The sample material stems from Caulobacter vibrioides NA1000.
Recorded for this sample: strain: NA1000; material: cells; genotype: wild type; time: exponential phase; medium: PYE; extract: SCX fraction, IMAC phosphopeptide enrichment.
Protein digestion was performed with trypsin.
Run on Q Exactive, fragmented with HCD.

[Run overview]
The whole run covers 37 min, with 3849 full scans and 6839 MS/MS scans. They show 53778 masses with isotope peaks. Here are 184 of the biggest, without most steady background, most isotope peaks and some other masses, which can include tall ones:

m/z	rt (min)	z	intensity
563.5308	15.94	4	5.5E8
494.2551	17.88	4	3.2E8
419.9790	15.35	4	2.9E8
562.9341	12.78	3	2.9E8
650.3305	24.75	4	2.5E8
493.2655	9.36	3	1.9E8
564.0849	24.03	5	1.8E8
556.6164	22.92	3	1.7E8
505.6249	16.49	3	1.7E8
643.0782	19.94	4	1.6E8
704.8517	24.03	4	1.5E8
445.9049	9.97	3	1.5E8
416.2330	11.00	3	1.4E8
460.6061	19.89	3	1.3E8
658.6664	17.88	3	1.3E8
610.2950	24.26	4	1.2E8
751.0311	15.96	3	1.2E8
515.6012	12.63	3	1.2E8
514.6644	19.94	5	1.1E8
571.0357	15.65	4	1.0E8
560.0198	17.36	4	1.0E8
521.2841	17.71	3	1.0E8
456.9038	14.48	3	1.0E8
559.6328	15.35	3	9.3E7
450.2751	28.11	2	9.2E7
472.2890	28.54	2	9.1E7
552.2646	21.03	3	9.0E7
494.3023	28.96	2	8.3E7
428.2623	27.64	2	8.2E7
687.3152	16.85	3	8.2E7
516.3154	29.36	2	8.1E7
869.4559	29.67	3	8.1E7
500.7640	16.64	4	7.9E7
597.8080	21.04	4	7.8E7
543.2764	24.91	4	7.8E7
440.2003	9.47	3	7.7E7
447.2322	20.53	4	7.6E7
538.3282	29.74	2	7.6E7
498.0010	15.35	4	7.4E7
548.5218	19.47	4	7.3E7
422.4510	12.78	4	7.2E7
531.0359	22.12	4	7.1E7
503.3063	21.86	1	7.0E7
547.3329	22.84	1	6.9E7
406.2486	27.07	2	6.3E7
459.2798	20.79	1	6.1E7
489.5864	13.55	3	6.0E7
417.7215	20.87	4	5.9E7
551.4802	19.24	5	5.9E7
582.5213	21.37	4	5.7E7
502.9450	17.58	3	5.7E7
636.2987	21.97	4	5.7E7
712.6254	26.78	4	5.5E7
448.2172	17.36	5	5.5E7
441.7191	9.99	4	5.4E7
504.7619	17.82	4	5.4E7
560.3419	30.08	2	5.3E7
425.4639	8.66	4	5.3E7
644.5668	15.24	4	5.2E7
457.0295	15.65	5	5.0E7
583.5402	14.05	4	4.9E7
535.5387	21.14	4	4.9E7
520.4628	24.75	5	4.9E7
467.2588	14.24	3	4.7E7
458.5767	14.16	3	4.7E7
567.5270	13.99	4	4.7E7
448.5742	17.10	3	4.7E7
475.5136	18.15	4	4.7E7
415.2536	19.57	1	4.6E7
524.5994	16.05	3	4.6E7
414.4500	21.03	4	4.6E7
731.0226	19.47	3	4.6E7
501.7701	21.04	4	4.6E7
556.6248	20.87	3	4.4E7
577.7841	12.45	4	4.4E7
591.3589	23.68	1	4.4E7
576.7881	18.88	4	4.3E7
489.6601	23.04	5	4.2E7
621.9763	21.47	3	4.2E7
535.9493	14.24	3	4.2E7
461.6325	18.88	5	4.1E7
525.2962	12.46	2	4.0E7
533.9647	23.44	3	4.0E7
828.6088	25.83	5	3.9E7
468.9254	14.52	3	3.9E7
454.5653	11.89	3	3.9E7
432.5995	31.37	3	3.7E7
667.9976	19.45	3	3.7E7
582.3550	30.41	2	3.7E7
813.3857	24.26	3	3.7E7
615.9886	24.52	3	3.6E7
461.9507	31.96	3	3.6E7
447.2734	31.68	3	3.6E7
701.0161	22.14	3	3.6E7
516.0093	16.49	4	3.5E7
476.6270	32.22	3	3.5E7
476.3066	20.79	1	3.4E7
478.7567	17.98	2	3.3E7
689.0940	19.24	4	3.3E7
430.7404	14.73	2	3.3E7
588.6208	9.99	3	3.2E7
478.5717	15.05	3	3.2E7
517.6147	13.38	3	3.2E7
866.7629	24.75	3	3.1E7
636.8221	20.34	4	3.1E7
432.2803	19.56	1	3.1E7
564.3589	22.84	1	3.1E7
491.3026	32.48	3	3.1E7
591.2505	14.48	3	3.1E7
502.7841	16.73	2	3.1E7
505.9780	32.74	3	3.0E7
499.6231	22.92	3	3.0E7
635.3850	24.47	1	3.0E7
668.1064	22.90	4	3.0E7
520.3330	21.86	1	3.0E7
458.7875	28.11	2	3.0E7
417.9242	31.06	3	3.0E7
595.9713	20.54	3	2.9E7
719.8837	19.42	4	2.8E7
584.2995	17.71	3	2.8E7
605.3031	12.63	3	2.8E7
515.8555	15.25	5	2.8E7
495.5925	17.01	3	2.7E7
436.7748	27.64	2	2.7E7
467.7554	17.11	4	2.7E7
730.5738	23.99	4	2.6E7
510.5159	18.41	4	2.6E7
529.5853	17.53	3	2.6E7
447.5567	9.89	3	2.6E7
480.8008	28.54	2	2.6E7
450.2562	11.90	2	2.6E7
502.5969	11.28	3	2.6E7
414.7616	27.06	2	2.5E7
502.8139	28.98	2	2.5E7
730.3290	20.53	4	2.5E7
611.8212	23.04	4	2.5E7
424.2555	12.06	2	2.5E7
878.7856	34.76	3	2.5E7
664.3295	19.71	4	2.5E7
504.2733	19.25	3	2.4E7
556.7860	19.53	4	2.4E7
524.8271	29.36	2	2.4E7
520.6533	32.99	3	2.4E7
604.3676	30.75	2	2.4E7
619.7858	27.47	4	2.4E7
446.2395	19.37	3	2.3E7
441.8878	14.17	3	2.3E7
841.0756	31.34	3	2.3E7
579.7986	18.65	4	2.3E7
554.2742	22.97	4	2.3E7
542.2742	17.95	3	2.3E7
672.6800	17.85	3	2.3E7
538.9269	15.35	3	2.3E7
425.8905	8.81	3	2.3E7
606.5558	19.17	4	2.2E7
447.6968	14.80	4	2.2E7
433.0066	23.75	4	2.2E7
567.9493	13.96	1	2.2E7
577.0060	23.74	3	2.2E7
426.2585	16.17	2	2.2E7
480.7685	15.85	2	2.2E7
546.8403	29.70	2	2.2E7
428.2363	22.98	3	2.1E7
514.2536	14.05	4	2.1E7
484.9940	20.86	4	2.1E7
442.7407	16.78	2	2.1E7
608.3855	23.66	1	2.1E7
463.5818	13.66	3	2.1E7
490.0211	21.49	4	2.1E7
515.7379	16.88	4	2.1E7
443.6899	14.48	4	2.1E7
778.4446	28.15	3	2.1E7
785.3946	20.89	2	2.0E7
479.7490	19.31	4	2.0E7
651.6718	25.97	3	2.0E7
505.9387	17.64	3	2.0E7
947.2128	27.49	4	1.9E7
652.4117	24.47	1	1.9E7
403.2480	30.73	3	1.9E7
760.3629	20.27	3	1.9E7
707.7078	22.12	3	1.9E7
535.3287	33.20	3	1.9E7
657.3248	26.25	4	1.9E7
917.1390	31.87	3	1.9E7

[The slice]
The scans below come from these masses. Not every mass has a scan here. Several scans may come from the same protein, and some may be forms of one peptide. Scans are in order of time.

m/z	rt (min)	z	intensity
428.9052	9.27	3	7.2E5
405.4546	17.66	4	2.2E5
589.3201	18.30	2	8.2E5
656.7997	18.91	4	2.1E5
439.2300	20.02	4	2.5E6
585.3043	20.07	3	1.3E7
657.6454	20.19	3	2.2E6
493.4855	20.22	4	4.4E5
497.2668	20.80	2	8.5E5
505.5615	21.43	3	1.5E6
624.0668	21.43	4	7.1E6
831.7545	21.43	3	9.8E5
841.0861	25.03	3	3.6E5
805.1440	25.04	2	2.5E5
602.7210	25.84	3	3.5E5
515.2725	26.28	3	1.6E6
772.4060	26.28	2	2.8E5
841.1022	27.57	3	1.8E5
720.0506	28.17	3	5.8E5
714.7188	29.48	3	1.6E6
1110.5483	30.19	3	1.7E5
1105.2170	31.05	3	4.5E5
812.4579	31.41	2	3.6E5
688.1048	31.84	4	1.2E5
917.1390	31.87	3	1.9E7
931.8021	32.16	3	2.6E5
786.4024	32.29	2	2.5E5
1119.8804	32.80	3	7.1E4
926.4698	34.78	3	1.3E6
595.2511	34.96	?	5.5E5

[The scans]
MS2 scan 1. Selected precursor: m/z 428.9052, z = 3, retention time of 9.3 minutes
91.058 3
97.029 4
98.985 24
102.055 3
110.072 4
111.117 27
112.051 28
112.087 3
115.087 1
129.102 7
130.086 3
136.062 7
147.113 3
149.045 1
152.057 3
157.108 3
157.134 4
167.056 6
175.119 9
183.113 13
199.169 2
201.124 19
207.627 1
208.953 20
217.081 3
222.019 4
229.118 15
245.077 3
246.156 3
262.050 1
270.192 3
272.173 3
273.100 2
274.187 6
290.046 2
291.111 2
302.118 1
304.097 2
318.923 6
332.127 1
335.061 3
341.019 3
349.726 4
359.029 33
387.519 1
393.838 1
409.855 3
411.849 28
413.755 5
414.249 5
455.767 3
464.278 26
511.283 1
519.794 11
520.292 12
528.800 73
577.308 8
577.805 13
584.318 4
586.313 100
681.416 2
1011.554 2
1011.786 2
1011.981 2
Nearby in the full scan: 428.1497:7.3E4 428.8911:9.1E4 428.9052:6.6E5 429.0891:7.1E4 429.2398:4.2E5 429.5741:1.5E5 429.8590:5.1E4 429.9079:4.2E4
Fragment annotation: 175.12 -> y1 +R, 272.17 -> y2 +P, 349.73 -> y6++, 413.76 -> y7++ +Q, 464.28 -> y8++ +T, 528.80 -> y9++ +E, 586.31 -> y10++ +D, 229.12 -> b2 +LD, 157.11 -> y1-H2O, 681.42 -> y6-NH3, 455.77 -> y8-NH3++, 519.79 -> y9-H2O++, 520.29 -> y9-NH3++, 577.31 -> y10-H2O++, 577.81 -> y10-NH3++, 201.12 -> a2, 217.08 -> int(DE-CO), 245.08 -> int(DE), 102.06 -> imm E, 112.09 -> imm R-NH3
Likeliest peptide: LDETQAARKPR
Probability: 99%

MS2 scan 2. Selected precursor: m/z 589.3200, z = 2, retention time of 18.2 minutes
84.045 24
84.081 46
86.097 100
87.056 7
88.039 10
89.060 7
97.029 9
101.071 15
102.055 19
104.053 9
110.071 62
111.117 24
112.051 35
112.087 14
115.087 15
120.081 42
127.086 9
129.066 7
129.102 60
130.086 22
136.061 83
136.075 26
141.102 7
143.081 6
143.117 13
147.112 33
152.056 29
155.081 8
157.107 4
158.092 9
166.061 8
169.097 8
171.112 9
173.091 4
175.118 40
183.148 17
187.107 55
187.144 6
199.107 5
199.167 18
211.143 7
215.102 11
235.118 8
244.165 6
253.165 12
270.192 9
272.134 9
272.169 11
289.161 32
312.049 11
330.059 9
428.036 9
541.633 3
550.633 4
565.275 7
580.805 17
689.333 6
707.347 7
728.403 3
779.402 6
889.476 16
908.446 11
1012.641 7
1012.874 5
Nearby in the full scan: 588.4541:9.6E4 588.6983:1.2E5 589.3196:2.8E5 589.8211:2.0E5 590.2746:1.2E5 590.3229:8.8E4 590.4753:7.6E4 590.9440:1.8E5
Fragment annotation: 175.12 -> y1 +R, 289.16 -> y2 +N, 565.28 -> y4 +FE, 779.40 -> y6 +TI, 908.45 -> y7 +E, 270.19 -> b2 +IR, 889.48 -> b7, 157.11 -> y1-H2O, 158.09 -> y1-NH3, 272.13 -> y2-NH3, 253.17 -> b2-NH3, 580.81 -> parent-NH3++, 84.05 -> imm E-H2O, 86.10 -> imm L/I, 87.06 -> imm N, 102.06 -> imm E, 112.09 -> imm R-NH3, 120.08 -> imm F
Likeliest peptide: IRETIFENR
Probability: 99%

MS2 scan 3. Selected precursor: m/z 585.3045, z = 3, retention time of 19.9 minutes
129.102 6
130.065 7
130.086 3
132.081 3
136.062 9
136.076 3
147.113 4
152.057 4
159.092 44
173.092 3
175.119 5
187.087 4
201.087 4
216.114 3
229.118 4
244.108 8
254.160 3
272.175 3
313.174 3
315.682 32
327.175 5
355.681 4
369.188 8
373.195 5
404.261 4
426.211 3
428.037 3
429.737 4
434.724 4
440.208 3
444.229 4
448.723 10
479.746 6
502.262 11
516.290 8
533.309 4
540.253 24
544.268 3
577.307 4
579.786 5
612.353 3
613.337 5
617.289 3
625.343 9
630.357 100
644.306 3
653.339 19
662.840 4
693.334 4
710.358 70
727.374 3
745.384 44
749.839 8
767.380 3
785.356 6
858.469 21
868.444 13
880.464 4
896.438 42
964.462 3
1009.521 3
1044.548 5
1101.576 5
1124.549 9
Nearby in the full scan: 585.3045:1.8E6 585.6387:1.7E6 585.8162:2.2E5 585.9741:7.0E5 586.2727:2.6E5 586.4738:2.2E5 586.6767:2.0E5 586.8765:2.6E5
Fragment annotation: 147.11 -> y1 +K, 404.26 -> y3 +RT, 533.31 -> y4 +E, 630.36 -> y5 +P, 315.68 -> y5++, 745.38 -> y6 +D, 373.20 -> y6++, 858.47 -> y7 +I, 429.74 -> y7++, 1044.55 -> y8 +W, 1101.58 -> y9 +G, 254.16 -> b2 +RP, 369.19 -> b3 +D, 426.21 -> b4 +G, 540.25 -> b5 +N, 653.34 -> b6 +I, 327.18 -> b6++, 710.36 -> b7 +G, 355.68 -> b7++, 896.44 -> b8 +W, 448.72 -> b8++, 1009.52 -> b9 +I, 1124.55 -> b10 +D, 129.10 -> y1-H2O, 130.09 -> y1-NH3, 613.34 -> y5-NH3, 727.37 -> y6-H2O, 693.33 -> b7-NH3, 440.21 -> b8-NH3++, 625.34 -> a6, 868.44 -> a8, 216.11 -> int(GW-CO), 229.12 -> int(ID), 244.11 -> int(GW), 159.09 -> imm W
Likeliest peptide: RPDGNIGWIDPERTK
Probability: 99%

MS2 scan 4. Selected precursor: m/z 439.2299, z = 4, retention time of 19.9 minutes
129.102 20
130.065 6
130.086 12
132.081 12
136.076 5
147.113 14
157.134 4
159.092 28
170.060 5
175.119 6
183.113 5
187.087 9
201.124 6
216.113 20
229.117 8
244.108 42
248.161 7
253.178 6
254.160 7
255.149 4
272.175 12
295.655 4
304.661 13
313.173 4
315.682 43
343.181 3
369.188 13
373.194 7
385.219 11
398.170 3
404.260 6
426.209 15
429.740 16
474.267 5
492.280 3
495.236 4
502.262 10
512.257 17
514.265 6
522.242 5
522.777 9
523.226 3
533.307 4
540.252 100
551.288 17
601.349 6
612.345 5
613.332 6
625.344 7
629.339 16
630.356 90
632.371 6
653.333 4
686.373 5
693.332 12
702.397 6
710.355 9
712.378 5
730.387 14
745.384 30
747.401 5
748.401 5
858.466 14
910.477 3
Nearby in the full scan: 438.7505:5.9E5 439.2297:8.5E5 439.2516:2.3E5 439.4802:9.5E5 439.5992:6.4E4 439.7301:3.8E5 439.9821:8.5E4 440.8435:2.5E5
Same neutral mass as scan 3, at another charge and at about the same time. Shared peaks include that scan's y3, y4, y5, y5++, y6, y6++, y7 and y7++.
Fragment annotation: 147.11 -> y1 +K, 248.16 -> y2 +T, 404.26 -> y3 +R, 533.31 -> y4 +E, 630.36 -> y5 +P, 315.68 -> y5++, 745.38 -> y6 +D, 373.19 -> y6++, 858.47 -> y7 +I, 429.74 -> y7++, 522.78 -> y8++ +W, 551.29 -> y9++ +G, 254.16 -> b2 +RP, 369.19 -> b3 +D, 426.21 -> b4 +G, 540.25 -> b5 +N, 653.33 -> b6 +I, 710.36 -> b7 +G, 129.10 -> y1-H2O, 130.09 -> y1-NH3, 612.35 -> y5-H2O, 613.33 -> y5-NH3, 514.27 -> y8-NH3++, 522.24 -> b5-H2O, 523.23 -> b5-NH3, 693.33 -> b7-NH3, 512.26 -> a5, 625.34 -> a6, 201.12 -> int(ID-CO), 216.11 -> int(GW-CO), 229.12 -> int(ID), 244.11 -> int(GW), 159.09 -> imm W
Likeliest peptide: RPDGNIGWIDPERTK
Probability: 99%

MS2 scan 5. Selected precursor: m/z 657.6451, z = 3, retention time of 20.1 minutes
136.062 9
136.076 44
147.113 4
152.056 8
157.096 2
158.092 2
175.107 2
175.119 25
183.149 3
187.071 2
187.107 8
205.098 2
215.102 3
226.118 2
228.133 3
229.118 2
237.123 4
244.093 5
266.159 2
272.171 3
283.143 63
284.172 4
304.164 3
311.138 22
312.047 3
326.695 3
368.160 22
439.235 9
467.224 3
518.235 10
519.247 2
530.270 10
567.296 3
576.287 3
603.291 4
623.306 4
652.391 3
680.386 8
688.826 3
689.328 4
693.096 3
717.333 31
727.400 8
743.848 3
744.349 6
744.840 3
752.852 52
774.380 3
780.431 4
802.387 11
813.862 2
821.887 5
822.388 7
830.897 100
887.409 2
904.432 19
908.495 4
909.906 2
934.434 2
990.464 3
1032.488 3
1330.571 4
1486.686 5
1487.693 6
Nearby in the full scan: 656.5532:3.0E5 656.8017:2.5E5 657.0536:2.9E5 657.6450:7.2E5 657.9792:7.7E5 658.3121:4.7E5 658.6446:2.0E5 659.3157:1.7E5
Fragment annotation: 175.12 -> y1 +R, 518.24 -> y4 +PMD, 530.27 -> y9++, 623.31 -> y11++ +AD, 688.83 -> y12++ +M, 717.33 -> y13++ +G, 752.85 -> y14++ +A, 802.39 -> y15++ +V, 830.90 -> y16++ +G, 904.43 -> y17++ +F, 603.29 -> y17+++, 311.14 -> b2 +YF, 368.16 -> b3 +G, 467.22 -> b4 +V, 158.09 -> y1-NH3, 1486.69 -> y14-H2O, 743.85 -> y14-H2O++, 821.89 -> y16-H2O++, 822.39 -> y16-NH3++, 283.14 -> a2, 439.24 -> a4, 157.10 -> int(GV), 187.07 -> int(AD), 205.10 -> int(FG), 228.13 -> int(GVA), 304.16 -> int(FGV), 136.08 -> imm Y, 689.33 -> y12++ 13C, 1487.69 -> y14-H2O 13C
Likeliest peptide: YFGVAGMADREAGKPMDR
Probability: 99%

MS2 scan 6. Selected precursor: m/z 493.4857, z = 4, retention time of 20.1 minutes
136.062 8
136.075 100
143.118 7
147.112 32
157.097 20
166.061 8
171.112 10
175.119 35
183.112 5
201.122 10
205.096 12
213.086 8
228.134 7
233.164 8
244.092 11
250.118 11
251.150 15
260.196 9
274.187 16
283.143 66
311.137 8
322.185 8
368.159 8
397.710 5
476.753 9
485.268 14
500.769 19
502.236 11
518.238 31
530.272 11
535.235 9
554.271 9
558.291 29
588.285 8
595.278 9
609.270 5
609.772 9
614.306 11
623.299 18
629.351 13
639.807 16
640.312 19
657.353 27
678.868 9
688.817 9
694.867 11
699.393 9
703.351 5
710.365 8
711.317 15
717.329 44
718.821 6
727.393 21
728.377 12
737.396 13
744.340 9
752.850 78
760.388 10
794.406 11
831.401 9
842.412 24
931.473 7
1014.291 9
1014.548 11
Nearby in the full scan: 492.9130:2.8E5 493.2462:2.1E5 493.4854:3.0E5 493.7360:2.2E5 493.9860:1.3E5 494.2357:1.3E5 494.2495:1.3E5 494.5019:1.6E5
The same neutral mass as scan 5, at another charge and at about the same time. Shared peaks include that scan's b3, y1, y4, y9++, y11++, y12++, y13++ and y14++.
Fragment annotation: 175.12 -> y1 +R, 518.24 -> y4 +PMD, 703.35 -> y6 +GK, 530.27 -> y9++ +REA, 623.30 -> y11++ +AD, 688.82 -> y12++ +M, 717.33 -> y13++ +G, 752.85 -> y14++ +A, 502.24 -> y14+++, 554.27 -> y16+++ +GV, 311.14 -> b2 +YF, 368.16 -> b3 +G, 595.28 -> b6 +VAG, 744.34 -> y14-NH3++, 718.82 -> b14-NH3++, 283.14 -> a2, 143.12 -> int(VA-CO), 157.10 -> int(GV), 171.11 -> int(VA), 205.10 -> int(FG), 228.13 -> int(GVA), 136.08 -> imm Y
Likeliest peptide: YFGVAGMADREAGKPMDR
Probability: 99%

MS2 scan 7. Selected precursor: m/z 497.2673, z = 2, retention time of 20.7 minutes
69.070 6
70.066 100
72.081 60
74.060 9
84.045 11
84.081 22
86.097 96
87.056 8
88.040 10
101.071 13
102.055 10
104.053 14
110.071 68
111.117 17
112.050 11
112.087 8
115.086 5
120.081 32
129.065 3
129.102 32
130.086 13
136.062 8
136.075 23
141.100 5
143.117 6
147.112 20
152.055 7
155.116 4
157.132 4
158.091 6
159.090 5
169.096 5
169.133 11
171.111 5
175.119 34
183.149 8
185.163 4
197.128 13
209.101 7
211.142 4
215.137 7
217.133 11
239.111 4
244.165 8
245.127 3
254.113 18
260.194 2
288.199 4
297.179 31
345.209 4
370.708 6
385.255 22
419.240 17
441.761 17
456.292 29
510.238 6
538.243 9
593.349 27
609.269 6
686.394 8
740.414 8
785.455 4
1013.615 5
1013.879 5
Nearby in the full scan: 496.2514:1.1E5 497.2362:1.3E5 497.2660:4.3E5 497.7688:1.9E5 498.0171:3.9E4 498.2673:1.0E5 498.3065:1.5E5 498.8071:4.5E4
Fragment annotation: 175.12 -> y1 +R, 288.20 -> y2 +L, 385.26 -> y3 +P, 456.29 -> y4 +A, 593.35 -> y5 +H, 297.18 -> y5++, 740.41 -> y6 +F, 370.71 -> y6++, 419.24 -> y7++ +P, 254.11 -> b3 +[+27.9949]-GAP, 538.24 -> b5 +FH, 609.27 -> b6 +A, 158.09 -> y1-NH3, 129.07 -> a2, 141.10 -> int(AP-CO), 169.10 -> int(AP), 183.15 -> int(PL-CO), 209.10 -> int(HA), 211.14 -> int(PL), 217.13 -> int(PF-CO), 245.13 -> int(PF), 70.07 -> imm P, 86.10 -> imm L/I, 110.07 -> imm H, 112.09 -> imm R-NH3, 120.08 -> imm F
Likeliest peptide: [+27.9949]-GAPFHAPLR
Probability: 85%
Could also be: none of these (prob. 15%)

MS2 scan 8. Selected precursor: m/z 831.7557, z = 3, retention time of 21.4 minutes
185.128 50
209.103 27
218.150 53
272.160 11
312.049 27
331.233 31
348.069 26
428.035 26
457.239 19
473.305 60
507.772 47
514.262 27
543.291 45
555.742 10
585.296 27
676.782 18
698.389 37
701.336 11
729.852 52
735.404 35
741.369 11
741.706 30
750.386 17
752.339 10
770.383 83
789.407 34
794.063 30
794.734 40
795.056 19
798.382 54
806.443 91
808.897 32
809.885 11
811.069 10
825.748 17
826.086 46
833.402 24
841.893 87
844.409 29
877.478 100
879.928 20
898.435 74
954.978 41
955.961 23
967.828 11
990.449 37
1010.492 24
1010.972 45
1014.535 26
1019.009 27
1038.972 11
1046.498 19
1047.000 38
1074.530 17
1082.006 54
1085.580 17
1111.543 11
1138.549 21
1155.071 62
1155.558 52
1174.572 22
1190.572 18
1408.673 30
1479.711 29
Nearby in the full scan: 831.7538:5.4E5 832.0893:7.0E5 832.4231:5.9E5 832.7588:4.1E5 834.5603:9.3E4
Fragment annotation: 218.15 -> y2 +AK, 331.23 -> y3 +L, 473.31 -> y5 +AA, 735.40 -> y7 +FD, 806.44 -> y8 +A, 877.48 -> y9 +A, 1014.54 -> y10 +H, 507.77 -> y10++, 1085.58 -> y11 +A, 543.29 -> y11++, 701.34 -> y15++, 729.85 -> y16++ +G, 798.38 -> y17++ +H, 841.89 -> y18++ +S, 898.44 -> y19++ +I, 954.98 -> y20++ +L, 1019.01 -> y21++ +Q, 1111.54 -> y23++ +GQ, 741.37 -> y23+++, 1155.07 -> y24++ +S, 770.38 -> y24+++, 1190.57 -> y25++ +A, 794.06 -> y25+++, 185.13 -> b2 +LA, 272.16 -> b3 +S, 457.24 -> b5 +GQ, 585.30 -> b6 +Q, 698.39 -> b7 +L, 1408.67 -> b15, 1479.71 -> b16 +A, 808.90 -> b17++ +H, 844.41 -> b18++ +A, 879.93 -> b19++ +A, 1010.97 -> b21++ +FD, 1046.50 -> b22++ +A, 1082.01 -> b23++ +A, 1138.55 -> b24++ +L, 789.41 -> y8-NH3, 1010.49 -> y21-NH3++, 1074.53 -> y22-NH3++, 825.75 -> parent-H2O+++, 826.09 -> parent-NH3+++, 209.10 -> int(AH), 1047.00 -> b22++ 13C
Likeliest peptide: LASGQQLISHGSGGDAHAAFDAALAK
Probability: 99%

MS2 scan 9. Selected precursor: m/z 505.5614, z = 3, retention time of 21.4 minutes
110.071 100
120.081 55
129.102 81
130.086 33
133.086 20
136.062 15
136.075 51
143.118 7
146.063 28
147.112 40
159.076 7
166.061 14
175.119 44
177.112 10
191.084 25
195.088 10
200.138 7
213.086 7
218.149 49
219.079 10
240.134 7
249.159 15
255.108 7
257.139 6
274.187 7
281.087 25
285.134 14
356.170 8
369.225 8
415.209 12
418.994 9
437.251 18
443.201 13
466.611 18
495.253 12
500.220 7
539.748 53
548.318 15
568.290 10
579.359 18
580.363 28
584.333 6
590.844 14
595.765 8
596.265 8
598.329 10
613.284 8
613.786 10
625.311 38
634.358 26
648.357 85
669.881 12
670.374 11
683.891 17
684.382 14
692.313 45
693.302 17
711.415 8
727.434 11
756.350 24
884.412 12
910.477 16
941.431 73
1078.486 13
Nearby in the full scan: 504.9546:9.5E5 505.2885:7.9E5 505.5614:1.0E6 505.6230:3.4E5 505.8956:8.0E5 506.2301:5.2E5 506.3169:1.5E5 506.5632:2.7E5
Fragment annotation: 175.12 -> y1 +R, 274.19 -> y2 +V, 437.25 -> y3 +Y, 568.29 -> y4 +M, 625.31 -> y5 +G, 756.35 -> y6 +M, 884.41 -> y7 +Q, 941.43 -> y8 +G, 1078.49 -> y9 +H, 539.75 -> y9++, 613.28 -> y10++ +F, 692.31 -> y12++ +SA, 219.08 -> b2 +MS, 191.08 -> a2, 159.08 -> int(SA), 195.09 -> int(HG), 257.14 -> int(FH-CO), 285.13 -> int(FH), 356.17 -> int(AFH), 443.20 -> int(SAFH), 110.07 -> imm H, 120.08 -> imm F, 136.08 -> imm Y, 613.79 -> y10++ 13C
Likeliest peptide: MSAFHGQMGMYVR
Probability: 99%

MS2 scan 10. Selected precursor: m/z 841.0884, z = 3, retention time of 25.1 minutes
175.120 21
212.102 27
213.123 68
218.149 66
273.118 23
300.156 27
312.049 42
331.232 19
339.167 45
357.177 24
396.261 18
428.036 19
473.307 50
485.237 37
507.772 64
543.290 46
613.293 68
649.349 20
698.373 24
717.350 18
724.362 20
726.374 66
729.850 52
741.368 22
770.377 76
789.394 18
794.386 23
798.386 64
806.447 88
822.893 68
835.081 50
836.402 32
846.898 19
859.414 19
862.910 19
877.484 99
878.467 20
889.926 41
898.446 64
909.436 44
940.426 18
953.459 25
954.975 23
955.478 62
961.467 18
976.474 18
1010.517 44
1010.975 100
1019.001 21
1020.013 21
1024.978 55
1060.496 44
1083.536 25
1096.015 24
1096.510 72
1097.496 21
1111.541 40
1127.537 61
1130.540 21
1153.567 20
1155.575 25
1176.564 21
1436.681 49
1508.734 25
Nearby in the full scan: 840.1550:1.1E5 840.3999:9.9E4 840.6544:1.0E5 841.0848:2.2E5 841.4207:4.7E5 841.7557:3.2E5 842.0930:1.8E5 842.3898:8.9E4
Compared with scan 8, this peptide measures about 28.00 Da heavier. Shared peaks include scan 8's y16++, y17++, y19++, y20++, y21++, y23++, y23+++ and y24+++. Shifted by that mass: scan 8's b2 to 213.12, b3 to 300.16, b5 to 485.24, b6 to 613.29, b7 to 726.37.
Fragment annotation: 218.15 -> y2 +AK, 331.23 -> y3 +L, 473.31 -> y5 +AA, 806.45 -> y8 +AFD, 877.48 -> y9 +A, 507.77 -> y10++ +H, 543.29 -> y11++ +A, 729.85 -> y16++, 798.39 -> y17++ +H, 898.45 -> y19++ +IS, 954.98 -> y20++ +L, 1019.00 -> y21++ +Q, 1111.54 -> y23++ +GQ, 741.37 -> y23+++, 770.38 -> y24+++ +S, 213.12 -> b2 +[+27.9949]-LA, 300.16 -> b3 +S, 357.18 -> b4 +G, 485.24 -> b5 +Q, 613.29 -> b6 +Q, 726.37 -> b7 +L, 1436.68 -> b15, 822.89 -> b17++ +AH, 1024.98 -> b21++, 1060.50 -> b22++ +A, 1096.02 -> b23++ +A, 889.93 -> y19-NH3++, 1010.52 -> y21-NH3++, 339.17 -> b4-H2O, 835.08 -> parent-H2O+++, 273.12 -> int(SGQ)
Likeliest peptide: [+27.9949]-LASGQQLISHGSGGDAHAAFDAALAK
Probability: 90%

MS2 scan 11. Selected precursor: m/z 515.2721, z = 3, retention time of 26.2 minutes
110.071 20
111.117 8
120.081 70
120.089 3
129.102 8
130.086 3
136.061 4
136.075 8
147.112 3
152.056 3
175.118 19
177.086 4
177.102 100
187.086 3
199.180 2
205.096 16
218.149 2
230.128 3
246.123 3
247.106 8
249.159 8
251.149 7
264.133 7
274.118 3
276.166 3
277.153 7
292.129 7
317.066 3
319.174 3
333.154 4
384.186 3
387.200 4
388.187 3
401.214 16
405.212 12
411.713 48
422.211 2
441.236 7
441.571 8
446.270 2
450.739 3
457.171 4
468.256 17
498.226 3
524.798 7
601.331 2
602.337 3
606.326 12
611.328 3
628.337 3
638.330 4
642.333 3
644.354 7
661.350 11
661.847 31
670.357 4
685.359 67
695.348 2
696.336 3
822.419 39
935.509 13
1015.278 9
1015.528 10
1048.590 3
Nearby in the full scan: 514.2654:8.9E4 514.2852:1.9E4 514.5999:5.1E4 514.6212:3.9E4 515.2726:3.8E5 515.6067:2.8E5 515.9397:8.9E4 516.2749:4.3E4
Fragment annotation: 175.12 -> y1 +R, 401.21 -> y3 +PE, 628.34 -> y5 +LN, 685.36 -> y6 +G, 822.42 -> y7 +H, 411.71 -> y7++, 935.51 -> y8 +L, 468.26 -> y8++, 1048.59 -> y9 +L, 524.80 -> y9++, 606.33 -> y10++ +Y, 670.36 -> y11++ +Q, 205.10 -> b2 +GF, 333.15 -> b3 +Q, 384.19 -> y3-NH3, 498.23 -> y4-NH3, 661.35 -> y11-H2O++, 661.85 -> y11-NH3++, 187.09 -> b2-H2O, 177.10 -> a2, 249.16 -> int(YL-CO), 251.15 -> int(LH), 264.13 -> int(QY-CO), 277.15 -> int(YL), 292.13 -> int(QY), 405.21 -> int(QYL), 422.21 -> int(HGLN), 110.07 -> imm H, 120.08 -> imm F, 136.08 -> imm Y
Likeliest peptide: GFQYLLHGLNPER
Probability: 99%

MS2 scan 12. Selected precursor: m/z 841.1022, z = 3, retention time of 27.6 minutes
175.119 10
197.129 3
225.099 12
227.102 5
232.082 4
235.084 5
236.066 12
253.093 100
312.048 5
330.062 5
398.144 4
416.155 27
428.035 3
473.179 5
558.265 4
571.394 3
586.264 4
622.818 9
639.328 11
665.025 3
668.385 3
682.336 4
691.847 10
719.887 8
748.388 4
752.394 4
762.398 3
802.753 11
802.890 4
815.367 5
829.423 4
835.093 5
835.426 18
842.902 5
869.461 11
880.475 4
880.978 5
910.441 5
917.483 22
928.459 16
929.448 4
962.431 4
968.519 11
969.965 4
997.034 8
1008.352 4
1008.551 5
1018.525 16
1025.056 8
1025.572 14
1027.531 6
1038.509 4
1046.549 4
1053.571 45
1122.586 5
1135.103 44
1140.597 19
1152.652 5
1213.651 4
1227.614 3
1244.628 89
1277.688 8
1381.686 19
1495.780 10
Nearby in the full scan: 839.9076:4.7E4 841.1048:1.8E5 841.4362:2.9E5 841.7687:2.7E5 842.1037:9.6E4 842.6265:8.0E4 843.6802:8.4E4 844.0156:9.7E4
Fragment annotation: 175.12 -> y1 +R, 917.48 -> y8, 1018.53 -> y9 +T, 1244.63 -> y11 +PE, 622.82 -> y11++, 1381.69 -> y12 +H, 968.52 -> y17++, 1025.06 -> y18++ +L, 1053.57 -> y19++ +G, 1135.10 -> y20++ +Y, 802.75 -> y21+++ +H, 253.09 -> b2 +DH, 416.16 -> b3 +Y, 473.18 -> b4 +G, 586.26 -> b5 +L, 815.37 -> b7 +TQ, 928.46 -> b8 +L, 1027.53 -> b9 +V, 1140.60 -> b10 +L, 639.33 -> b11++ +H, 1227.61 -> y11-NH3, 682.34 -> y12-H2O++, 235.08 -> b2-H2O, 398.14 -> b3-H2O, 910.44 -> b8-H2O, 1122.59 -> b10-H2O, 225.10 -> a2, 558.27 -> a5, 835.09 -> parent-H2O+++, 835.43 -> parent-NH3+++, 227.10 -> int(PE)
Likeliest peptide: DHYGLTQLVLHPETPGFNVVER
Probability: 99%

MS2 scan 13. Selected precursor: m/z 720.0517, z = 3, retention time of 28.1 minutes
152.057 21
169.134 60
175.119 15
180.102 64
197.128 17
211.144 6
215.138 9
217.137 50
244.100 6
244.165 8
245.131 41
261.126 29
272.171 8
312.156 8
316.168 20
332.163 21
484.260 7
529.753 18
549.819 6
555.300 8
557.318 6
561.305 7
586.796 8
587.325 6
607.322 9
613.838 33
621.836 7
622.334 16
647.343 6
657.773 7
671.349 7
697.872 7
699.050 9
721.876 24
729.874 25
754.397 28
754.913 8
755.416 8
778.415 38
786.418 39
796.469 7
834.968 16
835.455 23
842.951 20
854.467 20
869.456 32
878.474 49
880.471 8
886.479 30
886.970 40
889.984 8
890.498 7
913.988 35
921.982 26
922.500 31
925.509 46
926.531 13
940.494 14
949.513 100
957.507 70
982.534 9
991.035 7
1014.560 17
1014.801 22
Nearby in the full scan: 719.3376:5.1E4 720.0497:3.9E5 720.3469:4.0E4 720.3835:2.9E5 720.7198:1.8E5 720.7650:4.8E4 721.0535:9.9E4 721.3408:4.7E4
Fragment annotation: 175.12 -> y1 +R, 272.17 -> y2 +P, 613.84 -> y10++, 671.35 -> y11++ +D, 721.88 -> y12++ +T, 778.42 -> y13++ +L, 834.97 -> y14++ +L, 913.99 -> y16++ +AS, 949.51 -> y17++ +A, 261.13 -> b2 +LM[+15.9949], 332.16 -> b3 +A, 878.47 -> b16++, 940.49 -> y17-H2O++, 197.13 -> b2-CH4SO, 869.46 -> b16-H2O++
Likeliest peptide: LM[+15.9949]AASLLTDEPLRLTNMPR
Probability: 85%
Could also be: LMAASLLTDEPLRLTNM[+15.9949]PR (prob. 10%)
Same sequence; the site is what is uncertain.

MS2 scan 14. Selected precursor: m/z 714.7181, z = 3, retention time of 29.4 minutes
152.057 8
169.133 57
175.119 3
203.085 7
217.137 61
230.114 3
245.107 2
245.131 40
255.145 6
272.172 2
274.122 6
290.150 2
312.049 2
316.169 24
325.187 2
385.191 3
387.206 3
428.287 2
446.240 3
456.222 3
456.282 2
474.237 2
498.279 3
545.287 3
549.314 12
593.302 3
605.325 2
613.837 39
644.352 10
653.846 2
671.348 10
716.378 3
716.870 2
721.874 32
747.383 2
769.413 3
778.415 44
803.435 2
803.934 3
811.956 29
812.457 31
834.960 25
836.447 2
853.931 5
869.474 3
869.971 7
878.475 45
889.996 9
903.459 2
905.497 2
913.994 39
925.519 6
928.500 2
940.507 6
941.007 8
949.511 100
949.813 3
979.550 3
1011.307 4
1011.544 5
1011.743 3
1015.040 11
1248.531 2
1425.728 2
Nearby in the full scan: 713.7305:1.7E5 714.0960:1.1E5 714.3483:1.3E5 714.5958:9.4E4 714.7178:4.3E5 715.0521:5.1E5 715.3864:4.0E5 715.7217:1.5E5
Relative to scan 13, the neutral mass is about 16.00 Da lighter. Shared peaks include scan 13's y2, y10++, y11++, y12++, y13++, y14++, y16++ and y17++. Moved by the same mass: that scan's b2 to 245.13, b3 to 316.17.
Fragment annotation: 175.12 -> y1 +R, 272.17 -> y2 +P, 549.31 -> y9++, 613.84 -> y10++ +E, 671.35 -> y11++ +D, 721.87 -> y12++ +T, 778.42 -> y13++ +L, 834.96 -> y14++ +L, 878.48 -> y15++ +S, 913.99 -> y16++ +A, 949.51 -> y17++ +A, 1015.04 -> y18++ +M, 245.13 -> b2 +LM, 316.17 -> b3 +A, 387.21 -> b4 +A, 474.24 -> b5 +S, 255.15 -> y2-NH3, 869.47 -> y7-H2O, 605.33 -> y10-NH3++, 1425.73 -> y12-NH3, 769.41 -> y13-H2O++, 940.51 -> y17-H2O++, 941.01 -> y17-NH3++, 456.22 -> b5-H2O, 217.14 -> a2, 446.24 -> a5, 203.09 -> int(MA), 230.11 -> int(AAS), 274.12 -> int(MAA)
Likeliest peptide: LMAASLLTDEPLRLTNMPR
Probability: 99%

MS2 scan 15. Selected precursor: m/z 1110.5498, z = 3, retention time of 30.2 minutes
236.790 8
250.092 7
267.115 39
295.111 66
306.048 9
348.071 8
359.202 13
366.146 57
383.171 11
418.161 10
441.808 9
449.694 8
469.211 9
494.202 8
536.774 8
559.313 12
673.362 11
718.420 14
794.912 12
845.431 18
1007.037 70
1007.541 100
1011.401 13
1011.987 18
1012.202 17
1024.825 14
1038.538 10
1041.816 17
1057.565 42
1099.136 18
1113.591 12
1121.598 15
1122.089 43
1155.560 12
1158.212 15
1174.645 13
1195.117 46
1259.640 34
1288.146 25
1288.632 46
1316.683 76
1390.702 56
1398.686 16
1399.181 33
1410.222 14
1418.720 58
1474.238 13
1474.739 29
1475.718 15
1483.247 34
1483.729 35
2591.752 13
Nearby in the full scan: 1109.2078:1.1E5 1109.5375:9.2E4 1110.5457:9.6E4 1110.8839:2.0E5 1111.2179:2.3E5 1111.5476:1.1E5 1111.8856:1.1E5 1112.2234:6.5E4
Fragment annotation: 359.20 -> y3 +PSR, 718.42 -> y6 +FLV, 559.31 -> y10++, 794.91 -> y15++, 845.43 -> y16++ +T, 1007.04 -> y19++ +PIL, 1057.57 -> y20++ +T, 1121.60 -> y21++ +Q, 1195.12 -> y22++ +F, 1259.64 -> y23++ +E, 1316.68 -> y24++ +N, 1418.72 -> y26++ +GF, 295.11 -> b2 +M[+15.9949]F, 366.15 -> b3 +A, 494.20 -> b4 +Q, 1410.22 -> y26-NH3++, 1474.24 -> y27-NH3++, 267.12 -> a2, 1007.54 -> y19++ 13C, 1474.74 -> y27-NH3++ 13C
Likeliest peptide: M[+15.9949]FAQGFNEFQTPILTASSPEGARDFLVPSR
Probability: 90%

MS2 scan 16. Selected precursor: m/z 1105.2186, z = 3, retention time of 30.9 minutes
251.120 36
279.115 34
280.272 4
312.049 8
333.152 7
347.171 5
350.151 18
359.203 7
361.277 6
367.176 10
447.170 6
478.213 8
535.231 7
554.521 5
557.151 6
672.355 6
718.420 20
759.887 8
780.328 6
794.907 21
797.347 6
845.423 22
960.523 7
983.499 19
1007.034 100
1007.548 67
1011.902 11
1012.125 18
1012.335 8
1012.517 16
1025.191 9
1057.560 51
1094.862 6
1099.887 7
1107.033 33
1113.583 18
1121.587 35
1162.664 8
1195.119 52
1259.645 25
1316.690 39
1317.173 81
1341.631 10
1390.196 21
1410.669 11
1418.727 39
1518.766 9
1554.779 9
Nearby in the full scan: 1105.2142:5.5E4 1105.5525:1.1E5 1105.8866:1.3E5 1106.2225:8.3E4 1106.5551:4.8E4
Against scan 15, this peptide measures about 15.99 Da lighter. The peaks in common include scan 15's y6, y15++, y16++, y19++, y20++, y21++, y22++ and y23++. Shifted by that mass: scan 15's b2 to 279.12, b3 to 350.15, b4 to 478.21.
Fragment annotation: 359.20 -> y3 +PSR, 718.42 -> y6 +FLV, 672.36 -> y12++, 794.91 -> y15++ +ASS, 845.42 -> y16++ +T, 1007.03 -> y19++ +PIL, 1057.56 -> y20++ +T, 1121.59 -> y21++ +Q, 1195.12 -> y22++ +F, 1259.65 -> y23++ +E, 1390.20 -> y25++ +FN, 279.12 -> b2 +MF, 350.15 -> b3 +A, 478.21 -> b4 +Q, 535.23 -> b5 +G, 251.12 -> a2, 333.15 -> int(QGF), 347.17 -> int(FAQ)
Likeliest peptide: MFAQGFNEFQTPILTASSPEGARDFLVPSR
Probability: 99%

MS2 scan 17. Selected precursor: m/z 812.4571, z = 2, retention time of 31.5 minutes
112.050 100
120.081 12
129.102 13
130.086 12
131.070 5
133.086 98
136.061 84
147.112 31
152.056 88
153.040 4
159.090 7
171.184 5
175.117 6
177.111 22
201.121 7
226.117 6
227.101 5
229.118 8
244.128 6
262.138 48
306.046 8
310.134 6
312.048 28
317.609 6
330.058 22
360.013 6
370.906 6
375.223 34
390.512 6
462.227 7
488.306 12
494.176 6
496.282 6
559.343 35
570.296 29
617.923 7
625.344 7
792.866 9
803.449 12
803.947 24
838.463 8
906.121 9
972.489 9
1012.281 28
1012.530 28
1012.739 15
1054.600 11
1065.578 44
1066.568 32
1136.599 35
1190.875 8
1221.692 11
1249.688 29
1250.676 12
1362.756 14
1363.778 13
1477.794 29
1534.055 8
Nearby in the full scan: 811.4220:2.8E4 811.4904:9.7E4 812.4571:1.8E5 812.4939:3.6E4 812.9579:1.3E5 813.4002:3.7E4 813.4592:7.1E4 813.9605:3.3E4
Fragment annotation: 147.11 -> y1 +K, 262.14 -> y2 +D, 375.22 -> y3 +L, 488.31 -> y4 +L, 559.34 -> y5 +A, 1054.60 -> y10, 229.12 -> b2 +[+27.9949]-LS, 570.30 -> b5 +NAR, 1065.58 -> b10, 1136.60 -> b11 +A, 1249.69 -> b12 +L, 625.34 -> b12++, 1362.76 -> b13 +L, 1477.79 -> b14 +D, 129.10 -> y1-H2O, 130.09 -> y1-NH3, 244.13 -> y2-H2O, 201.12 -> a2, 1221.69 -> a12, 803.45 -> parent-H2O++, 803.95 -> parent-NH3++
Likeliest peptide: [+27.9949]-LSNARPGLIDALLDK
Probability: 75%
Could also be: none of these (prob. 25%)

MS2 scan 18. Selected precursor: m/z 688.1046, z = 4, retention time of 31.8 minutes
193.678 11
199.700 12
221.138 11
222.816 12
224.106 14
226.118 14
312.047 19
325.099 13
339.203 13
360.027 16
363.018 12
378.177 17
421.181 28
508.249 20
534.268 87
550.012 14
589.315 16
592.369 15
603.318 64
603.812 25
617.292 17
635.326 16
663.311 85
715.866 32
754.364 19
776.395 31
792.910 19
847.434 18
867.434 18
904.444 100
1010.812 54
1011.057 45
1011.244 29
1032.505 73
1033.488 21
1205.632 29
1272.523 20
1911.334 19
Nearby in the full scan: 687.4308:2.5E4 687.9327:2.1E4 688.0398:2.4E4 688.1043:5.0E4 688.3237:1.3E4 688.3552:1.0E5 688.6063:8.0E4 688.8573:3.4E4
Fragment annotation: 421.18 -> y3 +MDR, 534.27 -> y4 +L, 663.31 -> y5 +E, 776.40 -> y6 +L, 847.43 -> y7 +A, 904.44 -> y8 +G, 1032.51 -> y9 +Q, 617.29 -> b6, 867.43 -> b8 +IH, 1205.63 -> b11 +PLQ, 603.32 -> b11++, 715.87 -> b13++ +PQ, 508.25 -> y9-NH3++, 226.12 -> int(QP), 339.20 -> int(PLQ)
Likeliest peptide: LPGFSDIHPLQPQSTVQGALELMDR
Probability: 90%

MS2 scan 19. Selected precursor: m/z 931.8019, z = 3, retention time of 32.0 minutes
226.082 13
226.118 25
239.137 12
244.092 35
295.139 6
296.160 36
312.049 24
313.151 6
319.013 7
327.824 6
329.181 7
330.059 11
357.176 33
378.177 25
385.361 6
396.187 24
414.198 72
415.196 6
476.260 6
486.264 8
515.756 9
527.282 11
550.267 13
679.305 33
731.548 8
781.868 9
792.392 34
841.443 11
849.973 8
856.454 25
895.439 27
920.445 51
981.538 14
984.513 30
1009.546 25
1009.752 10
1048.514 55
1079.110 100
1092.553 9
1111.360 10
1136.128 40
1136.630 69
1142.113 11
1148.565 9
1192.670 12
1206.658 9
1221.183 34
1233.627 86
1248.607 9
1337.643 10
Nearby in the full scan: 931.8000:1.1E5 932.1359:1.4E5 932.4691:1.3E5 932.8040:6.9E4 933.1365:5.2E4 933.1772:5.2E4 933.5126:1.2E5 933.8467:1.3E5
Fragment annotation: 550.27 -> y4, 679.31 -> y5 +E, 792.39 -> y6 +L, 920.45 -> y8 +GA, 1048.51 -> y9 +Q, 1248.61 -> y11 +TV, 239.14 -> b2 +[+27.9949]-LP, 296.16 -> b3 +G, 895.44 -> b8, 1233.63 -> b11 +PLQ, 486.26 -> y4-CH4SO, 856.45 -> y8-CH4SO, 984.51 -> y9-CH4SO, 515.76 -> y9-H2O++, 295.14 -> int(PQS-H2O), 313.15 -> int(PQS), 329.18 -> int(TVQ), 414.20 -> int(PQST), 476.26 -> int(HPLQ)
Likeliest peptide: [+27.9949]-LPGFSDIHPLQPQSTVQGALELM[+15.9949]DR
Probability: 40%
Could also be: none of these (prob. 60%)

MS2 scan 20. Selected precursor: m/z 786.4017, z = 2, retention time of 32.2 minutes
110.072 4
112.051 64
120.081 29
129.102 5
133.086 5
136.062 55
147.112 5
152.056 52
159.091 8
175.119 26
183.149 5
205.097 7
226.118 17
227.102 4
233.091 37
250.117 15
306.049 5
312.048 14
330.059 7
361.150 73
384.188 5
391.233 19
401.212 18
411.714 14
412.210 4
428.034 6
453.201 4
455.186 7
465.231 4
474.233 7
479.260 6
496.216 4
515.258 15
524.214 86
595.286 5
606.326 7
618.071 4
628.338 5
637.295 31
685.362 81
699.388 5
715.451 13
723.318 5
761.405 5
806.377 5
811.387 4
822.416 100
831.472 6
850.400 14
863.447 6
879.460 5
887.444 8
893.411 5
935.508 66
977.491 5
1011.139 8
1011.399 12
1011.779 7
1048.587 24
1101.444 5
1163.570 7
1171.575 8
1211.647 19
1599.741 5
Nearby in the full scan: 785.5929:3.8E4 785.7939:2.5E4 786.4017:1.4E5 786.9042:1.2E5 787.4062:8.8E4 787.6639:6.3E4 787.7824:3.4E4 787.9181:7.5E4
Compared with scan 11, this peptide measures about 27.99 Da heavier. The peaks in common include scan 11's y3, y5, y6, y7, y7++, y8, y9 and y10++. Moved by the same mass: scan 11's b2 to 233.09, b3 to 361.15.
Fragment annotation: 175.12 -> y1 +R, 401.21 -> y3 +PE, 515.26 -> y4 +N, 628.34 -> y5 +L, 685.36 -> y6 +G, 822.42 -> y7 +H, 411.71 -> y7++, 935.51 -> y8 +L, 1048.59 -> y9 +L, 1211.65 -> y10 +Y, 606.33 -> y10++, 233.09 -> b2 +[+27.9949]-GF, 361.15 -> b3 +Q, 524.21 -> b4 +Y, 637.30 -> b5 +L, 887.44 -> b7 +LH, 1171.58 -> b10 +GLN, 384.19 -> y3-NH3, 205.10 -> a2, 496.22 -> a4, 227.10 -> int(PE), 110.07 -> imm H, 120.08 -> imm F
Likeliest peptide: [+27.9949]-GFQYLLHGLNPER
Probability: 85%
Could also be: none of these (prob. 15%)

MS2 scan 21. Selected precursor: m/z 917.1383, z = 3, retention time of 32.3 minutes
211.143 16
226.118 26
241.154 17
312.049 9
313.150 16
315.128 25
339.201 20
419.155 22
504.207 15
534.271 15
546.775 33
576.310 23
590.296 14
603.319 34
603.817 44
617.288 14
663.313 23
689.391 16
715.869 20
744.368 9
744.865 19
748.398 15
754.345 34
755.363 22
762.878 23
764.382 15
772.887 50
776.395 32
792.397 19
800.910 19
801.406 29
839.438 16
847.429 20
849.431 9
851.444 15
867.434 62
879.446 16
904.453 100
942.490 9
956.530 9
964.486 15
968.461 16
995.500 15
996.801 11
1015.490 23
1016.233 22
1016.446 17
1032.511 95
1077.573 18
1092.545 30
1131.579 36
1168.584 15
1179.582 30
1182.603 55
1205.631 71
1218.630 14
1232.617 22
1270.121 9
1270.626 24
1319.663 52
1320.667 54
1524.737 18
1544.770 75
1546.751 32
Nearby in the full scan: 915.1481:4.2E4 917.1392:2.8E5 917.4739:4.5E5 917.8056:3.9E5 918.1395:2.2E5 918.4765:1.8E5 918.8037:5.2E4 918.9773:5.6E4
Same neutral mass as scan 18, at another charge and at about the same time. Shared peaks include scan 18's b11++, b13++, y4, y5, y6, y7, y8 and y9.
Fragment annotation: 534.27 -> y4, 663.31 -> y5 +E, 776.40 -> y6 +L, 847.43 -> y7 +A, 904.45 -> y8 +G, 1032.51 -> y9 +Q, 1131.58 -> y10 +V, 1232.62 -> y11 +T, 1319.66 -> y12 +S, 1544.77 -> y14 +PQ, 772.89 -> y14++, 1270.12 -> y23++, 879.45 -> y24+++ +P, 211.14 -> b2 +LP, 617.29 -> b6, 867.43 -> b8 +IH, 964.49 -> b9 +P, 1077.57 -> b10 +L, 1205.63 -> b11 +Q, 603.32 -> b11++, 715.87 -> b13++ +PQ, 1015.49 -> y9-NH3, 764.38 -> y14-NH3++, 849.43 -> b8-H2O, 800.91 -> b15-H2O++, 801.41 -> b15-NH3++, 839.44 -> a8, 226.12 -> int(QP), 313.15 -> int(PQS), 339.20 -> int(PLQ), 504.21 -> int(PGFSD), 603.82 -> b11++ 13C, 1270.63 -> y23++ 13C, 1320.67 -> y12 13C
Likeliest peptide: LPGFSDIHPLQPQSTVQGALELMDR
Probability: 98%

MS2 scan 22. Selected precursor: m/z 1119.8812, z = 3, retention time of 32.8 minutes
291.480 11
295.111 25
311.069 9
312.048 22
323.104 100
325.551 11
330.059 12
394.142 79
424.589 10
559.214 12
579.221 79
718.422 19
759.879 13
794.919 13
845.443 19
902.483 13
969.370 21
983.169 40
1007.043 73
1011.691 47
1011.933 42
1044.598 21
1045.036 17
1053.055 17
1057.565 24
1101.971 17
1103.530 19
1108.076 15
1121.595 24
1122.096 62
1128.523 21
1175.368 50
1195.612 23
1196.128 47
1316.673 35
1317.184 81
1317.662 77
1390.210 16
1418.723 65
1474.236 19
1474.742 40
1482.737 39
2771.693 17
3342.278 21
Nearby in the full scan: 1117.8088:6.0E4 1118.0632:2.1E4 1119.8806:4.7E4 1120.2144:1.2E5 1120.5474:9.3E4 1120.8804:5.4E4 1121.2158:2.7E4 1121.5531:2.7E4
Fragment annotation: 718.42 -> y6, 794.92 -> y15++, 845.44 -> y16++ +T, 1007.04 -> y19++ +PIL, 1057.57 -> y20++ +T, 1121.60 -> y21++ +Q, 1316.67 -> y24++ +NEF, 1390.21 -> y25++ +F, 1418.72 -> y26++ +G, 1482.74 -> y27++ +Q, 323.10 -> b2 +[+27.9949]-M[+15.9949]F, 394.14 -> b3 +A, 579.22 -> b5 +QG, 969.37 -> b8 +FNE, 1474.24 -> y27-NH3++, 295.11 -> a2, 1122.10 -> y21++ 13C, 1317.18 -> y24++ 13C, 1474.74 -> y27-NH3++ 13C
Likeliest peptide: [+27.9949]-M[+15.9949]FAQGFNEFQTPILTASSPEGARDFLVPSR
Probability: 40%
Could also be: none of these (prob. 60%)

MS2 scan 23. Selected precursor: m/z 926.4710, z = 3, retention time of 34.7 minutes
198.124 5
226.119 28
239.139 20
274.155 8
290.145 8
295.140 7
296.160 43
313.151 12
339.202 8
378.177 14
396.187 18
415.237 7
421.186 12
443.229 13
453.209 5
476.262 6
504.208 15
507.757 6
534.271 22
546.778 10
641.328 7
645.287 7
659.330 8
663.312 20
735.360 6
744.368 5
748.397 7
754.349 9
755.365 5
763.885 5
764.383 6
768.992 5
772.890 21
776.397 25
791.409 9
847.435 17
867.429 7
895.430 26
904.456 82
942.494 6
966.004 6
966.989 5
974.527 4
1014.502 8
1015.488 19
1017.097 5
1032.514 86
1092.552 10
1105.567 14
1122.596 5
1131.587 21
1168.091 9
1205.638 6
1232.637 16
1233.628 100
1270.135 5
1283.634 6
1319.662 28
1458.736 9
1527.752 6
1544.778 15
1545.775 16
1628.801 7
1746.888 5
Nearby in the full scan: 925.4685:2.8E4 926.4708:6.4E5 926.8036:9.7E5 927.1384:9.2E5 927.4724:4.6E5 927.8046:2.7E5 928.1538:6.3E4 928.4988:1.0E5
Relative to scan 21, the neutral mass is about 28.00 Da heavier. The peaks in common include that scan's y8, y9, y10, y11, y12, y14, y14++ and y23++. Moved by the same mass: scan 21's b2 to 239.14, b6 to 645.29, b8 to 895.43, b10 to 1105.57, b11 to 1233.63.
Fragment annotation: 290.15 -> y2 +DR, 421.19 -> y3 +M, 534.27 -> y4 +L, 663.31 -> y5 +E, 776.40 -> y6 +L, 847.44 -> y7 +A, 904.46 -> y8 +G, 1032.51 -> y9 +Q, 1131.59 -> y10 +V, 1232.64 -> y11 +T, 1319.66 -> y12 +S, 1544.78 -> y14 +PQ, 772.89 -> y14++, 1168.09 -> y21++, 1270.14 -> y23++ +GF, 239.14 -> b2 +[+27.9949]-LP, 296.16 -> b3 +G, 443.23 -> b4 +F, 645.29 -> b6 +SD, 895.43 -> b8 +IH, 1105.57 -> b10 +PL, 1233.63 -> b11 +Q, 1458.74 -> b13 +PQ, 1545.78 -> b14 +S, 1014.50 -> y9-H2O, 1015.49 -> y9-NH3, 507.76 -> y9-H2O++, 763.89 -> y14-H2O++, 1527.75 -> b14-H2O, 764.38 -> b14-H2O++, 1628.80 -> b15-H2O, 415.24 -> a4, 1205.64 -> a11, 198.12 -> int(QP-CO), 226.12 -> int(QP), 295.14 -> int(PQS-H2O), 313.15 -> int(PQS), 339.20 -> int(PLQ), 453.21 -> int(SDIH), 476.26 -> int(HPLQ), 504.21 -> int(PGFSD), 641.33 -> int(PQSTVQ)
Likeliest peptide: [+27.9949]-LPGFSDIHPLQPQSTVQGALELMDR
Probability: 85%
Could also be: none of these (prob. 15%)

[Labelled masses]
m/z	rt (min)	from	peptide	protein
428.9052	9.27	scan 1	LDETQAARKPR	gcvPB
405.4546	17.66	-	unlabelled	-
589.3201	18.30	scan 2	IRETIFENR	murA
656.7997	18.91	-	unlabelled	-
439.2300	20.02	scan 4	RPDGNIGWIDPERTK	hpf
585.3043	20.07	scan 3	RPDGNIGWIDPERTK	hpf
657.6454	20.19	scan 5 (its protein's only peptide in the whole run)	YFGVAGMADREAGKPMDR	Beta-lactamase family protein (A0A0H3CD04) (rests on one peptide)
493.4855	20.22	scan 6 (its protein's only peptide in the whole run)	YFGVAGMADREAGKPMDR	Beta-lactamase family protein (A0A0H3CD04) (rests on one peptide)
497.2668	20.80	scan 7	[+27.9949]-GAPFHAPLR	gcvPB
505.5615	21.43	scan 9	MSAFHGQMGMYVR	gcvPB
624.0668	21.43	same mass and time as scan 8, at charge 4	LASGQQLISHGSGGDAHAAFDAALAK	hpf
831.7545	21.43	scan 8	LASGQQLISHGSGGDAHAAFDAALAK	hpf
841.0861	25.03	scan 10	[+27.9949]-LASGQQLISHGSGGDAHAAFDAALAK	hpf
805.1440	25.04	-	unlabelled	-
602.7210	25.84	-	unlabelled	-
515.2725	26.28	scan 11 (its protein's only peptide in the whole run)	GFQYLLHGLNPER	Acyl-CoA dehydrogenase (A0A0H3CC12) (rests on one peptide)
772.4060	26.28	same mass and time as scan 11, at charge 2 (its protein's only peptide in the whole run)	GFQYLLHGLNPER	Acyl-CoA dehydrogenase (A0A0H3CC12) (rests on one peptide)
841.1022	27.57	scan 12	DHYGLTQLVLHPETPGFNVVER	aspS
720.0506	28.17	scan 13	LM[+15.9949]AASLLTDEPLRLTNMPR (site uncertain)	murA
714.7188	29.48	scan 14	LMAASLLTDEPLRLTNMPR	murA
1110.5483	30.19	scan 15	M[+15.9949]FAQGFNEFQTPILTASSPEGARDFLVPSR	aspS
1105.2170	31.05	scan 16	MFAQGFNEFQTPILTASSPEGARDFLVPSR	aspS
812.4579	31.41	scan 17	[+27.9949]-LSNARPGLIDALLDK (uncertain)	murA, if the peptide is right
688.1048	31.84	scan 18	LPGFSDIHPLQPQSTVQGALELMDR	gcvPB
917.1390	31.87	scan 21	LPGFSDIHPLQPQSTVQGALELMDR	gcvPB
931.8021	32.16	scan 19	[+27.9949]-LPGFSDIHPLQPQSTVQGALELM[+15.9949]DR (only a guess)	gcvPB, if the peptide is right
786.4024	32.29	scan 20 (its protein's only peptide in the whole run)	[+27.9949]-GFQYLLHGLNPER	Acyl-CoA dehydrogenase (A0A0H3CC12) (rests on one peptide)
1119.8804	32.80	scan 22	[+27.9949]-M[+15.9949]FAQGFNEFQTPILTASSPEGARDFLVPSR (only a guess)	aspS, if the peptide is right
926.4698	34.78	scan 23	[+27.9949]-LPGFSDIHPLQPQSTVQGALELMDR	gcvPB
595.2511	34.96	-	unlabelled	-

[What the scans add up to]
- Scans 1, 7, 9, 18, 21 and 23: 4 peptides of Probable glycine dehydrogenase (decarboxylating) subunit 2 (gcvPB, Q9A354). These scans cover residues 118-142, 352-364, 490-498 and 500-510 of its 524 residues. Scan 19 may belong here too.
- Scans 2, 13 and 14: 2 peptides of UDP-N-acetylglucosamine 1-carboxyvinyltransferase (murA, B8GZB1). These scans cover residues 28-46 and 328-336 of its 429 residues. Scan 17 may belong here too.
- Scans 3, 4, 8 and 10: 2 peptides of Ribosome hibernation promoting factor (hpf, A0A0H3CE34). These scans cover residues 57-82 and 185-199 of its 208 residues.
- Scans 12, 15 and 16: 2 peptides of Aspartate--tRNA(Asp/Asn) ligase (aspS, Q9A734). These scans cover residues 43-64 and 156-185 of its 609 residues. Scan 22 may belong here too.